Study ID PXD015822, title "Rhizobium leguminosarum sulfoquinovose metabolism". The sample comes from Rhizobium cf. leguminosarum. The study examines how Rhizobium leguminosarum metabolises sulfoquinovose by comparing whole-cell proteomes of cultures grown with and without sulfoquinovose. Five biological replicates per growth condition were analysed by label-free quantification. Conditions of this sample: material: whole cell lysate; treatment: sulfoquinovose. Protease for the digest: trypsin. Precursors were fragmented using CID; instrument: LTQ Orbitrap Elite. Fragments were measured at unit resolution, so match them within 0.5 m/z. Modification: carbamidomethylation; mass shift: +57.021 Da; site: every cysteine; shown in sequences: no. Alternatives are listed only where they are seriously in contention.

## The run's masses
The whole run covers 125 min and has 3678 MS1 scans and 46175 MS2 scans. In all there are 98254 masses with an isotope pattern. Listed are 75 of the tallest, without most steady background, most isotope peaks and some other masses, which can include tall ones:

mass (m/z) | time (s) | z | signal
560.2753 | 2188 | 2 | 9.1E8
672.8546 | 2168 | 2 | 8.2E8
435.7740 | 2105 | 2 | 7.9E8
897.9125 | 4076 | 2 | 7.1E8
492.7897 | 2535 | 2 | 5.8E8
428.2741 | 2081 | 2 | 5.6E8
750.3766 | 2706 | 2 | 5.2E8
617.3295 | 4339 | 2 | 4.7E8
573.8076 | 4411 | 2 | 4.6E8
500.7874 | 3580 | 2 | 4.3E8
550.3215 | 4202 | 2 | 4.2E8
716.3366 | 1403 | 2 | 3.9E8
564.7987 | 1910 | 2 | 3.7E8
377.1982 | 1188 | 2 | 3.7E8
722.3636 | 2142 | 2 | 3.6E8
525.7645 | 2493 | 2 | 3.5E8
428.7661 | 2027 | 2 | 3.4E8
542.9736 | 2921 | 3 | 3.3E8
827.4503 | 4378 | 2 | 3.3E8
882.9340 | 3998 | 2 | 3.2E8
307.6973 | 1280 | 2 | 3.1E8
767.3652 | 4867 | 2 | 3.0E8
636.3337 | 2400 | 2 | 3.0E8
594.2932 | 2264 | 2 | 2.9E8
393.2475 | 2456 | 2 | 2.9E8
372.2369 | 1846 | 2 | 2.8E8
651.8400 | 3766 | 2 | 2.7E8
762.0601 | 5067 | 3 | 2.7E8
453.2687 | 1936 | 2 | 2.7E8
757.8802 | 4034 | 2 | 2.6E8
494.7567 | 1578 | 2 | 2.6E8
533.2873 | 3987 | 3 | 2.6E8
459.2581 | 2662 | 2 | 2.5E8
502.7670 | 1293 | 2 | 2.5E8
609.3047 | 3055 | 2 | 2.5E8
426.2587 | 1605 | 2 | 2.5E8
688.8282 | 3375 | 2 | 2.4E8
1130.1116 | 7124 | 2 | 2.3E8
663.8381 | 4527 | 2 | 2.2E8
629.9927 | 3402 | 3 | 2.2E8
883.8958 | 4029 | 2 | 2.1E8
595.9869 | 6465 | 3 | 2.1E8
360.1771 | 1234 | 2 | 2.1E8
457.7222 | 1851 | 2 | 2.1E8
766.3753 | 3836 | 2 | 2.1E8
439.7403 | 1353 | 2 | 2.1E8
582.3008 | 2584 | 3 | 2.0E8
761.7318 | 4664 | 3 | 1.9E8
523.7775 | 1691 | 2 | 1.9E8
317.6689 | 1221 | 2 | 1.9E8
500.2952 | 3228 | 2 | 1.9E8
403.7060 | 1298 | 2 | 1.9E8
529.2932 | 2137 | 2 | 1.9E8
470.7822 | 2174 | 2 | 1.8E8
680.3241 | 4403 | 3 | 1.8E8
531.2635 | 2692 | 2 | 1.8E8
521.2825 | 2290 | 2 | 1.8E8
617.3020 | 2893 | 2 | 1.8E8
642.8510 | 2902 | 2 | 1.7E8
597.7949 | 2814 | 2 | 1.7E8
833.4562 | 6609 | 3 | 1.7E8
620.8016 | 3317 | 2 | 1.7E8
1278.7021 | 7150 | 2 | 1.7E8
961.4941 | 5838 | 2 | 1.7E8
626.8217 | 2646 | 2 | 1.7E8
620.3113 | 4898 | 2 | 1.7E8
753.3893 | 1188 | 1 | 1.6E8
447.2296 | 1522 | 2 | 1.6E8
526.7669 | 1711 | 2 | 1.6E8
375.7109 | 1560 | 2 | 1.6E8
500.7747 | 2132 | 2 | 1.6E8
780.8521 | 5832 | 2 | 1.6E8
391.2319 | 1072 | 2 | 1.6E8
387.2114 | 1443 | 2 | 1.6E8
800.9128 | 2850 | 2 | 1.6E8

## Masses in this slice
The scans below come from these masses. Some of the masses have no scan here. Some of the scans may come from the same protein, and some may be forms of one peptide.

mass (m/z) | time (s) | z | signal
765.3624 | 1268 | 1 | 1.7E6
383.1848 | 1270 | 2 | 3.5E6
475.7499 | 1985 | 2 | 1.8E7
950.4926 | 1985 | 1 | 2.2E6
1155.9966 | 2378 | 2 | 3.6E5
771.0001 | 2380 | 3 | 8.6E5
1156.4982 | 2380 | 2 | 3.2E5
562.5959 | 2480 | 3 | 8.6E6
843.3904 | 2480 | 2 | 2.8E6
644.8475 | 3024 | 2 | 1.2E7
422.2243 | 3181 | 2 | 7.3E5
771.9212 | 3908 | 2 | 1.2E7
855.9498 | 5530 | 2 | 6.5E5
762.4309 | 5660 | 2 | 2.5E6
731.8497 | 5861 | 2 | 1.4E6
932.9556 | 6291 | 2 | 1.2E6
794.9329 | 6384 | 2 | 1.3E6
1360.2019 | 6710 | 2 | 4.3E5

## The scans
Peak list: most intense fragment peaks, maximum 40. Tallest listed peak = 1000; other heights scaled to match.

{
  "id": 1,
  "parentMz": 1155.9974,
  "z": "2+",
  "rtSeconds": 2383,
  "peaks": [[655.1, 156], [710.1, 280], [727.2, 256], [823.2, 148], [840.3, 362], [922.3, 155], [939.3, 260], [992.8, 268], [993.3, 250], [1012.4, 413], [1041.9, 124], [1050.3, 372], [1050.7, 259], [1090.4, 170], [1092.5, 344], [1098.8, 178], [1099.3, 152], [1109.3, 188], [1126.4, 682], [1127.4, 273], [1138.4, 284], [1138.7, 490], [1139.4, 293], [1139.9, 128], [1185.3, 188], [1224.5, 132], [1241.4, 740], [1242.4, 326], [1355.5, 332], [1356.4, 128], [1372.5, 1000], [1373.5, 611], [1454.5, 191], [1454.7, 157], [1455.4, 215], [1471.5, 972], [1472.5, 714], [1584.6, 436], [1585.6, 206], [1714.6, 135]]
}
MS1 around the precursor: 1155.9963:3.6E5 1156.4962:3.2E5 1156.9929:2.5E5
Matched peaks: 655.1 = y(5); 1012.4 = y(9); 1126.4 = y(10); 1241.4 = y(11); 1372.5 = y(12); 1471.5 = y(13); 1584.6 = y(14); 992.8 = y(18)^2+; 1050.3 = y(19)^2+; 1098.8 = y(20)^2+; 727.2 = b(7); 840.3 = b(8); 939.3 = b(9); 1185.3 = b(11); 1109.3 = y(10)-17; 1224.5 = y(11)-17; 1355.5 = y(12)-17; 1454.5 = y(13)-17; 710.1 = b(7)-17; 823.2 = b(8)-17; 922.3 = b(9)-17; 1127.4 = y(10) isotope; 1242.4 = y(11) isotope; 1356.4 = y(12)-17 isotope; 1373.5 = y(12) isotope; 1472.5 = y(13) isotope; 1585.6 = y(14) isotope
Proposed sequence: NPDEAAEIVMDNGGQDENHQK
How sure: 0.99
Source protein: Thiamine pyrimidine synthase (HLI17_26190, A0A7Y2W807, Rhizobium laguerreae)

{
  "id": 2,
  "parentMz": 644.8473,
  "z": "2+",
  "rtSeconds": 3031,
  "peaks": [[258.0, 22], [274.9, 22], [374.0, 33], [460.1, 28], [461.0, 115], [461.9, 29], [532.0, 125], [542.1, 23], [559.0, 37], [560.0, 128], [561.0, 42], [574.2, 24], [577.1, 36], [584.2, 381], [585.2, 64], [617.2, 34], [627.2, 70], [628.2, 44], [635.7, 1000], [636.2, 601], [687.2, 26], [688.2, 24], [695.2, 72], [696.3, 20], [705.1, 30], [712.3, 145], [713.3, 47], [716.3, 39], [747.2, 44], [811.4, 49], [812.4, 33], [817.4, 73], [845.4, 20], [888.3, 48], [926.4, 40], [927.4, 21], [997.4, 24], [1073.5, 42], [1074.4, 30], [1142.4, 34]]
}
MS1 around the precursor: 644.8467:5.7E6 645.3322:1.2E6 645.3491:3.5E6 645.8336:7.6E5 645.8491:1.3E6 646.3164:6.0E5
Matched peaks: 374.0 = y(3); 584.2 = y(5); 712.3 = y(6); 811.4 = y(7); 926.4 = y(8); 1073.5 = y(9); 577.1 = b(5); 705.1 = b(6); 1142.4 = b(10); 258.0 = y(2)-17; 695.2 = y(6)-17; 460.1 = b(4)-18; 461.0 = b(4)-17; 559.0 = b(5)-18; 560.0 = b(5)-17; 687.2 = b(6)-18; 997.4 = b(9)-17; 635.7 = precursor-18^2+; 461.9 = b(4)-17 isotope; 561.0 = b(5)-17 isotope; 585.2 = y(5) isotope; 696.3 = y(6)-17 isotope; 713.3 = y(6) isotope; 812.4 = y(7) isotope; 927.4 = y(8) isotope; 1074.4 = y(9) isotope
Proposed sequence: QSFDVQPLVQK
How sure: 0.99
Source protein: Thiamine pyrimidine synthase (HLI17_26190, A0A7Y2W807, Rhizobium laguerreae)

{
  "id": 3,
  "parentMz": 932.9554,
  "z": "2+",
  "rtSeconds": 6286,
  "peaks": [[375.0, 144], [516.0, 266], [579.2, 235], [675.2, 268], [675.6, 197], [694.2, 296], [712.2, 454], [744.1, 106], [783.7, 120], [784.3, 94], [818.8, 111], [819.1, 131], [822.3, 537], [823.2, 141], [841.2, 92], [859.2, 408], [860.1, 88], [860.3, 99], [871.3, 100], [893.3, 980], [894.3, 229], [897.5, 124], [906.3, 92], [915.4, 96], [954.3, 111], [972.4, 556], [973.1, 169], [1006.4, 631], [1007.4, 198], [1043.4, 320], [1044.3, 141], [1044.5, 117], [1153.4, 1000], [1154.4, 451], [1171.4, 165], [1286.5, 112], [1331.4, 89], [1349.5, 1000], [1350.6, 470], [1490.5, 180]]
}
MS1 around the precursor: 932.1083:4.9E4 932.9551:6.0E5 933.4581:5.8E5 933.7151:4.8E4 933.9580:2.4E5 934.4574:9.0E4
Matched peaks: 375.0 = y(3); 579.2 = y(5); 822.3 = y(7); 893.3 = y(8); 1006.4 = y(9); 1153.4 = y(10); 1349.5 = y(12); 675.2 = y(12)^2+; 818.8 = y(15)^2+; 516.0 = b(5); 712.2 = b(7); 859.2 = b(8); 972.4 = b(9); 1043.4 = b(10); 1171.4 = b(11); 1286.5 = b(12); 1490.5 = b(14); 841.2 = b(8)-18; 954.3 = b(9)-18; 694.2 = y(6) or b(7)-18; 823.2 = y(7) isotope; 860.1 = b(8) isotope; 894.3 = y(8) isotope; 1007.4 = y(9) isotope; 1044.3 = b(10) isotope; 1154.4 = y(10) isotope; 1350.6 = y(12) isotope
Proposed sequence: DLDGDPVFLAQDGFSLR
How sure: 0.99
Source protein: Peptide chain release factor 3 (prfC, A0A154INT0, Rhizobium leguminosarum)

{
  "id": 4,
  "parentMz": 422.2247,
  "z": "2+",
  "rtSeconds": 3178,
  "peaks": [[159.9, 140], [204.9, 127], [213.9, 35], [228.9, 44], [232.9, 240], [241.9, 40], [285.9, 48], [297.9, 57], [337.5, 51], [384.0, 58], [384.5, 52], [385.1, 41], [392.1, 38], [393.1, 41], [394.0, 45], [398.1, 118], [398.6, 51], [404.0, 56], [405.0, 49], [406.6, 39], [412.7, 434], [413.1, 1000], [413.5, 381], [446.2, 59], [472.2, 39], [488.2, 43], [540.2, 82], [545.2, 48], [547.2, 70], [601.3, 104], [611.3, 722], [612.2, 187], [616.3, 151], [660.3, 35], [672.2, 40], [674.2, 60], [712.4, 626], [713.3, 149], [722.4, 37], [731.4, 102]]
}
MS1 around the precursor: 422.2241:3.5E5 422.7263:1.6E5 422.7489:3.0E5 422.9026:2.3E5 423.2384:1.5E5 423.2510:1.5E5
Matched peaks: 393.1 = y(3); 540.2 = y(4); 611.3 = y(5); 712.4 = y(6); 232.9 = b(2); 285.9 = b(3)-18; 204.9 = a(2); 413.1 = precursor-18^2+; 612.2 = y(5) isotope; 713.3 = y(6) isotope
Proposed sequence: MTAFVFK
How sure: 0.95
Source protein: Peptide chain release factor 3 (prfC, A0A154INT0, Rhizobium leguminosarum)

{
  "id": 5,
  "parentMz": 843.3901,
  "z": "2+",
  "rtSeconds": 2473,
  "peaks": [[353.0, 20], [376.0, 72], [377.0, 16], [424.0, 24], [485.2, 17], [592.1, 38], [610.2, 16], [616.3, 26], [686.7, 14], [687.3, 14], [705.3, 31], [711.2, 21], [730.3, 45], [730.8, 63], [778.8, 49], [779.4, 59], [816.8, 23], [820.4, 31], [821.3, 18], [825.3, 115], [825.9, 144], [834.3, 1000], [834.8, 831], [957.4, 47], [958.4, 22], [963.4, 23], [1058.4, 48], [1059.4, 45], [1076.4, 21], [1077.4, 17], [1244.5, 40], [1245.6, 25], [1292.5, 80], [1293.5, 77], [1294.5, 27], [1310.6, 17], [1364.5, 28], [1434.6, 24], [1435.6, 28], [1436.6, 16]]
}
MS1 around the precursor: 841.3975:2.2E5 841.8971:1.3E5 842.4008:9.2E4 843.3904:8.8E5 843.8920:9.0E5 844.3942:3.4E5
Matched peaks: 376.0 = y(4); 592.1 = y(6); 705.3 = y(7); 820.4 = y(8); 957.4 = y(9); 1058.4 = y(10); 1244.5 = y(11); 730.3 = y(14)^2+; 778.8 = y(15)^2+; 1310.6 = b(12); 687.3 = y(7)-18; 424.0 = b(5)-18; 610.2 = b(6)-18; 711.2 = b(7)-18; 963.4 = b(9)-18; 1076.4 = b(10)-18; 1292.5 = b(12)-18; 1364.5 = b(13)-17; 1434.6 = b(14)-18; 834.3 = precursor-18^2+; 377.0 = y(4) isotope; 821.3 = y(8) isotope; 958.4 = y(9) isotope; 1245.6 = y(11) isotope; 1293.5 = b(12)-18 isotope
Proposed sequence: EPSGAWTHDITDAASK
How sure: 0.99
Source protein: Thiamine pyrimidine synthase (HLI17_26190, A0A7Y2W807, Rhizobium laguerreae)

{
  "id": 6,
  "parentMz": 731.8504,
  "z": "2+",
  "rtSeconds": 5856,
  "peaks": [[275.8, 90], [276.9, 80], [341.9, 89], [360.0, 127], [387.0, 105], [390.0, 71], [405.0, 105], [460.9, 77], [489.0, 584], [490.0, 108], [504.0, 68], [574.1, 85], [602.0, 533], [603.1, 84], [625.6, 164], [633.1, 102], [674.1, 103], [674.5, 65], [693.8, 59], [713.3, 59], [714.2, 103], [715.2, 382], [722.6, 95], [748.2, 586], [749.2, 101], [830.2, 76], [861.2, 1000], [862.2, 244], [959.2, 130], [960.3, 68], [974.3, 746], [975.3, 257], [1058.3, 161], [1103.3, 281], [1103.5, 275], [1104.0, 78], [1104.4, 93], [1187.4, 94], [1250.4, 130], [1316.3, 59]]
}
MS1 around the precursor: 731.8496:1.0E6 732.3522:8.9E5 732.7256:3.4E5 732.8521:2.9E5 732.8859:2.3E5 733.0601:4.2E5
Matched peaks: 275.8 = y(2); 405.0 = y(3); 504.0 = y(4); 633.1 = y(5); 748.2 = y(6); 861.2 = y(7); 974.3 = y(8); 1103.3 = y(9); 1250.4 = y(10); 625.6 = y(10)^2+; 674.1 = y(11)^2+; 360.0 = b(3); 489.0 = b(4); 602.0 = b(5); 715.2 = b(6); 830.2 = b(7); 959.2 = b(8); 1058.3 = b(9); 1187.4 = b(10); 1316.3 = b(11); 387.0 = y(3)-18; 341.9 = b(3)-18; 460.9 = a(4); 574.1 = a(5); 722.6 = precursor-18^2+; 490.0 = b(4) isotope; 603.1 = b(5) isotope; 749.2 = y(6) isotope; 862.2 = y(7) isotope; 960.3 = b(8) isotope; 975.3 = y(8) isotope
Proposed sequence: DPFEILDEVEEK
How sure: 0.99
Source protein: Peptide chain release factor 3 (prfC, A0A154INT0, Rhizobium leguminosarum)

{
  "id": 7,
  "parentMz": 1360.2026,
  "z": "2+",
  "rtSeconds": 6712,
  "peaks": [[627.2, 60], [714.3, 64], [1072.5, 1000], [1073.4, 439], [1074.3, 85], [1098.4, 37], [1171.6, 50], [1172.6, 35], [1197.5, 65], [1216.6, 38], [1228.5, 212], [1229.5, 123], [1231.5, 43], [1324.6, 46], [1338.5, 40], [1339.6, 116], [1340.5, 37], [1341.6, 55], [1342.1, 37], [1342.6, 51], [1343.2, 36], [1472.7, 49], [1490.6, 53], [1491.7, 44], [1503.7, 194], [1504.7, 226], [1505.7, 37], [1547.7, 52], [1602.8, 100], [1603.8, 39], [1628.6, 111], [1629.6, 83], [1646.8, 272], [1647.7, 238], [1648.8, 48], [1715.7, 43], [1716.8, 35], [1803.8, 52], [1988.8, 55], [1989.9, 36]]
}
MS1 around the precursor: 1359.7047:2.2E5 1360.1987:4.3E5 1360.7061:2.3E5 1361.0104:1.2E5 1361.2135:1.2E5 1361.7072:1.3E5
Matched peaks: 627.2 = y(5); 714.3 = y(6); 1072.5 = y(9); 1171.6 = y(10); 1228.5 = y(11); 1503.7 = y(13); 1602.8 = y(14); 1988.8 = y(18); 1490.6 = b(14); 1547.7 = b(15); 1646.8 = b(16); 1338.5 = y(12)-18; 1339.6 = y(12)-17; 1098.4 = b(11)-18; 1197.5 = b(12)-18; 1472.7 = b(14)-18; 1628.6 = b(16)-18; 1073.4 = y(9) isotope; 1172.6 = y(10) isotope; 1229.5 = y(11) isotope; 1340.5 = y(12)-17 isotope; 1491.7 = b(14) isotope; 1504.7 = y(13) isotope; 1603.8 = y(14) isotope; 1629.6 = b(16)-18 isotope; 1647.7 = b(16) isotope; 1989.9 = y(18) isotope
Proposed sequence: IGDTLTEGESLVFQGVPNFSPEILR with an M+1 precursor
How sure: 0.85
Other candidates: something unlisted (prob. 0.15)
Source protein: Peptide chain release factor 3 (prfC, A0A154INT0, Rhizobium leguminosarum)

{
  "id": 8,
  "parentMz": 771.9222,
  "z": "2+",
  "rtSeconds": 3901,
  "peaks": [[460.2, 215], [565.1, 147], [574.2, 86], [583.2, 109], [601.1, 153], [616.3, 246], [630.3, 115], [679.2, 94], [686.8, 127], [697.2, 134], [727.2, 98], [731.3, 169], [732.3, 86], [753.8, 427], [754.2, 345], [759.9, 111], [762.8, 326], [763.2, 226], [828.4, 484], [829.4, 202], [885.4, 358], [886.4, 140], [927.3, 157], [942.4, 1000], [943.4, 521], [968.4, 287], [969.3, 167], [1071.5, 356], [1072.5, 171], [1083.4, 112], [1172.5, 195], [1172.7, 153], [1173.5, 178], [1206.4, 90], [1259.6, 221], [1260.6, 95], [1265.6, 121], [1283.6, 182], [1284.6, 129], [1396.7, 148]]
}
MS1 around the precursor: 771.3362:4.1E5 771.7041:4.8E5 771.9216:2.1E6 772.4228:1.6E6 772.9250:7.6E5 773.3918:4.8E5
Matched peaks: 460.2 = y(4); 616.3 = y(6); 731.3 = y(7); 828.4 = y(8); 885.4 = y(9); 942.4 = y(10); 1071.5 = y(11); 1172.5 = y(12); 1259.6 = y(13); 686.8 = y(14)^2+; 601.1 = b(6); 927.3 = b(10); 1083.4 = b(12); 1283.6 = b(14); 1396.7 = b(15); 583.2 = b(6)-18; 697.2 = b(8)-18; 1265.6 = b(14)-18; 630.3 = a(7) or y(13)^2+; 762.8 = precursor-18^2+; 732.3 = y(7) isotope; 829.4 = y(8) isotope; 886.4 = y(9) isotope; 943.4 = y(10) isotope; 1072.5 = y(11) isotope; 1260.6 = y(13) isotope; 1284.6 = b(14) isotope
Proposed sequence: LGLSTEGGPN[Deamidated]GVTVLK
How sure: 0.98
Source protein: Thiamine pyrimidine synthase (HLI17_26190, A0A7Y2W807, Rhizobium laguerreae)

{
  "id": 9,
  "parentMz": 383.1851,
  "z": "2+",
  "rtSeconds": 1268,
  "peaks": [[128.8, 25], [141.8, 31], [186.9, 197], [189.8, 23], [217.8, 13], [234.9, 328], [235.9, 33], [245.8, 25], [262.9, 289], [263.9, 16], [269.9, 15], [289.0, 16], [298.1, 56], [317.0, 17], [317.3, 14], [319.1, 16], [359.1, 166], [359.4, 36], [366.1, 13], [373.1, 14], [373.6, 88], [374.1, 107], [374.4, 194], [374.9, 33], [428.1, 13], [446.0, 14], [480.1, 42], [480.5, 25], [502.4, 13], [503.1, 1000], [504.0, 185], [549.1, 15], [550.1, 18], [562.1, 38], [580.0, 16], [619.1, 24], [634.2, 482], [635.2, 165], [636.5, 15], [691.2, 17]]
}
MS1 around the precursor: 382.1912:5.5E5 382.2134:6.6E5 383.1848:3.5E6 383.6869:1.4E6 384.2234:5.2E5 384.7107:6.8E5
Matched peaks: 503.1 = y(5); 634.2 = y(6); 262.9 = b(2); 619.1 = b(6); 234.9 = a(2); 374.4 = precursor-18^2+; 504.0 = y(5) isotope; 635.2 = y(6) isotope
Proposed sequence: MMGEVAK
How sure: 0.99
Source protein: Thiamine pyrimidine synthase (HLI17_26190, A0A7Y2W807, Rhizobium laguerreae)

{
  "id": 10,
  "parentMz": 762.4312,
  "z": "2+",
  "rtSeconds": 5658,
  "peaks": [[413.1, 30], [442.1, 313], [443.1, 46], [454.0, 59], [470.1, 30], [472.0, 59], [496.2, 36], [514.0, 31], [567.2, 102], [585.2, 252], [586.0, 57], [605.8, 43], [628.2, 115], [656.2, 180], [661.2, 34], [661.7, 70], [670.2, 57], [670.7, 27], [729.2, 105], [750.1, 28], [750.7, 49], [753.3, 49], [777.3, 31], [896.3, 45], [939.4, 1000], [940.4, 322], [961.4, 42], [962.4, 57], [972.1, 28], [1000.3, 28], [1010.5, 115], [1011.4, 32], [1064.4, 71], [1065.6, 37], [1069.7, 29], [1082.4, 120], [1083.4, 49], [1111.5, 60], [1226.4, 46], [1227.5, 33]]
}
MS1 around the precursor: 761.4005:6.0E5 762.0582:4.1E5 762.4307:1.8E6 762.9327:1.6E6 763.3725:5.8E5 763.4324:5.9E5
Matched peaks: 442.1 = y(4); 628.2 = y(5); 729.2 = y(6); 939.4 = y(8); 470.1 = y(8)^2+; 1010.5 = y(9); 1111.5 = y(10); 1226.4 = y(11); 670.2 = y(12)^2+; 413.1 = b(4); 514.0 = b(5); 585.2 = b(6); 896.3 = b(9); 1082.4 = b(10); 496.2 = b(5)-18; 567.2 = b(6)-18; 777.3 = b(8)-18; 1064.4 = b(10)-18; 753.3 = precursor-18^2+; 443.1 = y(4) isotope; 940.4 = y(8) isotope; 1011.4 = y(9) isotope; 1065.6 = b(10)-18 isotope; 1083.4 = b(10) isotope; 1227.5 = y(11) isotope
Proposed sequence: LALDTAPITWPIGR
How sure: 0.99
Source protein: Peptide chain release factor 3 (prfC, A0A154INT0, Rhizobium leguminosarum)

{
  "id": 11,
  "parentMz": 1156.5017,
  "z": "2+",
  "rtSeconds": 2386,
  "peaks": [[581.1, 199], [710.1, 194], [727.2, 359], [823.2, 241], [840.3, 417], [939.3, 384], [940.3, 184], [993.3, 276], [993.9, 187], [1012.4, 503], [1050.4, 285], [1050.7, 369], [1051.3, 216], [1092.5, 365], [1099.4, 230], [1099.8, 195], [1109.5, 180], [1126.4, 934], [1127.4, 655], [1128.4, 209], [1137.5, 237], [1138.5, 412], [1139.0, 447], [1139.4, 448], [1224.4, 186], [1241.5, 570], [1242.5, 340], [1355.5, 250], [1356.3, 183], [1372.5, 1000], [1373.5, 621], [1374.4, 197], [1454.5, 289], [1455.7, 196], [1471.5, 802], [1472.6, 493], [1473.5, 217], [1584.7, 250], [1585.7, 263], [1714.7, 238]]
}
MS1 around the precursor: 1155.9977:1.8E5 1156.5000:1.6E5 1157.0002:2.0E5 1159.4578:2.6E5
Matched peaks: 1012.4 = y(9); 1126.4 = y(10); 1241.5 = y(11); 1372.5 = y(12); 1471.5 = y(13); 1584.7 = y(14); 993.3 = y(18)^2+; 1050.7 = y(19)^2+; 1099.4 = y(20)^2+; 727.2 = b(7); 840.3 = b(8); 939.3 = b(9); 1109.5 = y(10)-17; 1224.4 = y(11)-17; 1355.5 = y(12)-17; 1454.5 = y(13)-17; 581.1 = b(6)-17; 710.1 = b(7)-17; 823.2 = b(8)-17; 940.3 = b(9) isotope; 1127.4 = y(10) isotope; 1242.5 = y(11) isotope; 1356.3 = y(12)-17 isotope; 1373.5 = y(12) isotope; 1455.7 = y(13)-17 isotope; 1472.6 = y(13) isotope; 1585.7 = y(14) isotope
Proposed sequence: NPDEAAEIVMDNGGQDENHQK with an M+1 precursor
How sure: 0.65
Other candidates: NPDEAAEIVMDN[Deamidated]GGQDENHQK (prob. 0.35)
The 1 Da shift has two readings: isotope or deamidation.
Source protein: Thiamine pyrimidine synthase (HLI17_26190, A0A7Y2W807, Rhizobium laguerreae)

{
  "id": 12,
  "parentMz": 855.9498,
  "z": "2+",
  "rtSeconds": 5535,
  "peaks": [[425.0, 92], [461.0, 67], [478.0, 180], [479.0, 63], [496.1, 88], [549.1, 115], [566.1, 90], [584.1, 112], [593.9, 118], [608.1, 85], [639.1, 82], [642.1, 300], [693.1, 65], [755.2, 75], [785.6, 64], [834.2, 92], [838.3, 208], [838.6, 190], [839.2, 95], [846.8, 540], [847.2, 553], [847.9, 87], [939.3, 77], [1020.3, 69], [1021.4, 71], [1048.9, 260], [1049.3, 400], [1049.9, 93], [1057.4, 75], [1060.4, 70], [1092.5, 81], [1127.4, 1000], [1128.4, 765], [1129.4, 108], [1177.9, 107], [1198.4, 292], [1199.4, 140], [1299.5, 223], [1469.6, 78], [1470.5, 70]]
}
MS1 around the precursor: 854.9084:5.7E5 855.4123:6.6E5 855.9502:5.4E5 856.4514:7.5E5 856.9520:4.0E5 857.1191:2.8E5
Matched peaks: 461.0 = y(4); 608.1 = y(5); 755.2 = y(6); 1127.4 = y(9); 1198.4 = y(10); 1299.5 = y(11); 1469.6 = y(13); 584.1 = b(6); 496.1 = b(5)-17; 566.1 = b(6)-18; 939.3 = b(9)-17; 847.2 = precursor-18^2+; 1128.4 = y(9) isotope; 1199.4 = y(10) isotope; 1470.5 = y(13) isotope
Proposed sequence: QLGLTAPQFFFASQR
How sure: 0.99
Source protein: Peptide chain release factor 3 (prfC, A0A154INT0, Rhizobium leguminosarum)

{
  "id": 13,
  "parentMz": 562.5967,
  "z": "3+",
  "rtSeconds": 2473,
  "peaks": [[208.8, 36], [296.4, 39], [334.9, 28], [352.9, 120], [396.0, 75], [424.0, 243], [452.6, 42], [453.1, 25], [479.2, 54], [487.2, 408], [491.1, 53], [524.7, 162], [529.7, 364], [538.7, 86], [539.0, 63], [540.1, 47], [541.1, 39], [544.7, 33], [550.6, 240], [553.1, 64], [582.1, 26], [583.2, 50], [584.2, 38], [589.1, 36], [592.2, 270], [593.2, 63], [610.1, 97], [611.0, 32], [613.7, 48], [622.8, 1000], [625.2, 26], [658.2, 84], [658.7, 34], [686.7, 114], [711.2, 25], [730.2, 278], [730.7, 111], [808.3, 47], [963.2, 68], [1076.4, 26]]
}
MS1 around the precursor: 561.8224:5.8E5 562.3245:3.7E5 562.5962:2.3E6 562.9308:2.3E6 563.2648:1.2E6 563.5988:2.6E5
Matched peaks: 592.2 = y(6); 479.2 = y(9)^2+; 529.7 = y(10)^2+; 622.8 = y(11)^2+; 658.2 = y(12)^2+; 686.7 = y(13)^2+; 730.2 = y(14)^2+; 487.2 = y(14)^3+; 610.1 = b(6)-18; 711.2 = b(7)-18; 538.7 = b(10)-18^2+; 593.2 = y(6) isotope; 611.0 = b(6)-18 isotope
Proposed sequence: EPSGAWTHDITDAASK
How sure: 0.99
Source protein: Thiamine pyrimidine synthase (HLI17_26190, A0A7Y2W807, Rhizobium laguerreae)

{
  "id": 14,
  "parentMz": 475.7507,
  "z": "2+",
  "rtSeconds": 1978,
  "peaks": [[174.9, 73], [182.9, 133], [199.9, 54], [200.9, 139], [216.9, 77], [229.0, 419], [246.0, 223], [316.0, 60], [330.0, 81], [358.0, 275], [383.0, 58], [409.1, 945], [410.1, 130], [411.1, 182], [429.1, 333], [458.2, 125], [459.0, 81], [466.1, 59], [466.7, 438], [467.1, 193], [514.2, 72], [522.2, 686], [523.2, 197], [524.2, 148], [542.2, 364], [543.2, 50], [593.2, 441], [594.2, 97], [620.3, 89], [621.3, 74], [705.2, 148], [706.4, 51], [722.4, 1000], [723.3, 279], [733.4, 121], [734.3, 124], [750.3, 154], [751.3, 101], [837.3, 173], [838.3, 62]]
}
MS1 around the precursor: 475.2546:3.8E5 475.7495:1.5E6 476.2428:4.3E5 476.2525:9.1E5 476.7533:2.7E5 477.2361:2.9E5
Matched peaks: 174.9 = y(1); 246.0 = y(2); 409.1 = y(3); 522.2 = y(4); 593.2 = y(5); 722.4 = y(6); 837.3 = y(7); 229.0 = b(2); 358.0 = b(3); 429.1 = b(4); 542.2 = b(5); 705.2 = b(6); 411.1 = b(4)-18; 200.9 = a(2); 330.0 = a(3); 514.2 = a(5); 466.7 = precursor-18^2+; 410.1 = y(3) isotope; 523.2 = y(4) isotope; 543.2 = b(5) isotope; 594.2 = y(5) isotope; 706.4 = b(6) isotope; 723.3 = y(6) isotope; 838.3 = y(7) isotope
Proposed sequence: LDEALYAR
How sure: 0.99
Source protein: Thiamine pyrimidine synthase (HLI17_26190, A0A7Y2W807, Rhizobium laguerreae)

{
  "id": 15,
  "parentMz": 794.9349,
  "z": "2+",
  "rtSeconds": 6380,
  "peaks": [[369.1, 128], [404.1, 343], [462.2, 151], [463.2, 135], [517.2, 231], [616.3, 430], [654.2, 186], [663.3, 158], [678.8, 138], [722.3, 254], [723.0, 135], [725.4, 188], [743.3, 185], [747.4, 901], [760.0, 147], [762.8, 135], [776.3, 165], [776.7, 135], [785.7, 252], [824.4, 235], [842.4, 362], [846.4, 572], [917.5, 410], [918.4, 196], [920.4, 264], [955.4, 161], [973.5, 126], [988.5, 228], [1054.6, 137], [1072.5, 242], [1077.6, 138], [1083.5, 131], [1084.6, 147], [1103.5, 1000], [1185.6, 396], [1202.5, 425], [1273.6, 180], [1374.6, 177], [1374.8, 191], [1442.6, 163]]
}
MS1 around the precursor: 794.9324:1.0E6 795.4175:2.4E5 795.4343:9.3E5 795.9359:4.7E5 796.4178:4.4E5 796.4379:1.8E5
Matched peaks: 404.1 = y(4); 517.2 = y(5); 616.3 = y(6); 747.4 = y(7); 846.4 = y(8); 917.5 = y(9); 988.5 = y(10); 1103.5 = y(11); 1202.5 = y(12); 1273.6 = y(13); 1374.8 = y(14); 743.3 = b(8); 842.4 = b(9); 973.5 = b(10); 1072.5 = b(11); 1185.6 = b(12); 1442.6 = b(15); 678.8 = y(14)-18^2+; 369.1 = b(4)-18; 654.2 = b(7)-18; 725.4 = b(8)-18; 824.4 = b(9)-18; 955.4 = b(10)-18; 1054.6 = b(11)-18; 785.7 = precursor-18^2+; 918.4 = y(9) isotope
Proposed sequence: TLTAVDAAVMVIDAAK
How sure: 0.99
Source protein: Peptide chain release factor 3 (prfC, A0A154INT0, Rhizobium leguminosarum)

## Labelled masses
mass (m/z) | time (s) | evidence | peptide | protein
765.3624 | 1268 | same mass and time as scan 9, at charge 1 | MMGEVAK | Thiamine pyrimidine synthase (A0A7Y2W807)
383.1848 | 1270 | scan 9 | MMGEVAK | Thiamine pyrimidine synthase (A0A7Y2W807)
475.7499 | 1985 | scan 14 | LDEALYAR | Thiamine pyrimidine synthase (A0A7Y2W807)
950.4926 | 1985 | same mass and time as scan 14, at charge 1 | LDEALYAR | Thiamine pyrimidine synthase (A0A7Y2W807)
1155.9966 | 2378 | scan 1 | NPDEAAEIVMDNGGQDENHQK | Thiamine pyrimidine synthase (A0A7Y2W807)
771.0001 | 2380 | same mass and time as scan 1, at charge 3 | NPDEAAEIVMDNGGQDENHQK | Thiamine pyrimidine synthase (A0A7Y2W807)
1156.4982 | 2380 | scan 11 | NPDEAAEIVMDNGGQDENHQK with an M+1 precursor (uncertain) | Thiamine pyrimidine synthase (A0A7Y2W807)
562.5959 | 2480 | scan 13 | EPSGAWTHDITDAASK | Thiamine pyrimidine synthase (A0A7Y2W807)
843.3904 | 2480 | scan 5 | EPSGAWTHDITDAASK | Thiamine pyrimidine synthase (A0A7Y2W807)
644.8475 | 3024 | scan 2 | QSFDVQPLVQK | Thiamine pyrimidine synthase (A0A7Y2W807)
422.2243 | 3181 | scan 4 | MTAFVFK | prfC
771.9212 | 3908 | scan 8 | LGLSTEGGPN[Deamidated]GVTVLK | Thiamine pyrimidine synthase (A0A7Y2W807)
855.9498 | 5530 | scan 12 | QLGLTAPQFFFASQR | prfC
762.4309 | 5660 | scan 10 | LALDTAPITWPIGR | prfC
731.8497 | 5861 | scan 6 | DPFEILDEVEEK | prfC
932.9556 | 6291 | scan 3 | DLDGDPVFLAQDGFSLR | prfC
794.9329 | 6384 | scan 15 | TLTAVDAAVMVIDAAK | prfC
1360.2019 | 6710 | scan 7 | IGDTLTEGESLVFQGVPNFSPEILR with an M+1 precursor | prfC

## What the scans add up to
- Scans 1, 2, 5, 8, 9, 11, 13 and 14: 6 peptides of Thiamine pyrimidine synthase (HLI17_26190, A0A7Y2W807, Rhizobium laguerreae). These scans cover residues 148-174, 250-270, 272-278, 287-294 and 308-323 of its 323 residues.
- Scans 3, 4, 6, 7, 10, 12 and 15: 7 peptides of Peptide chain release factor 3 (prfC, A0A154INT0, Rhizobium leguminosarum). These scans cover residues 101-116, 149-174, 288-294, 331-345, 367-391 and 488-504 of its 527 residues.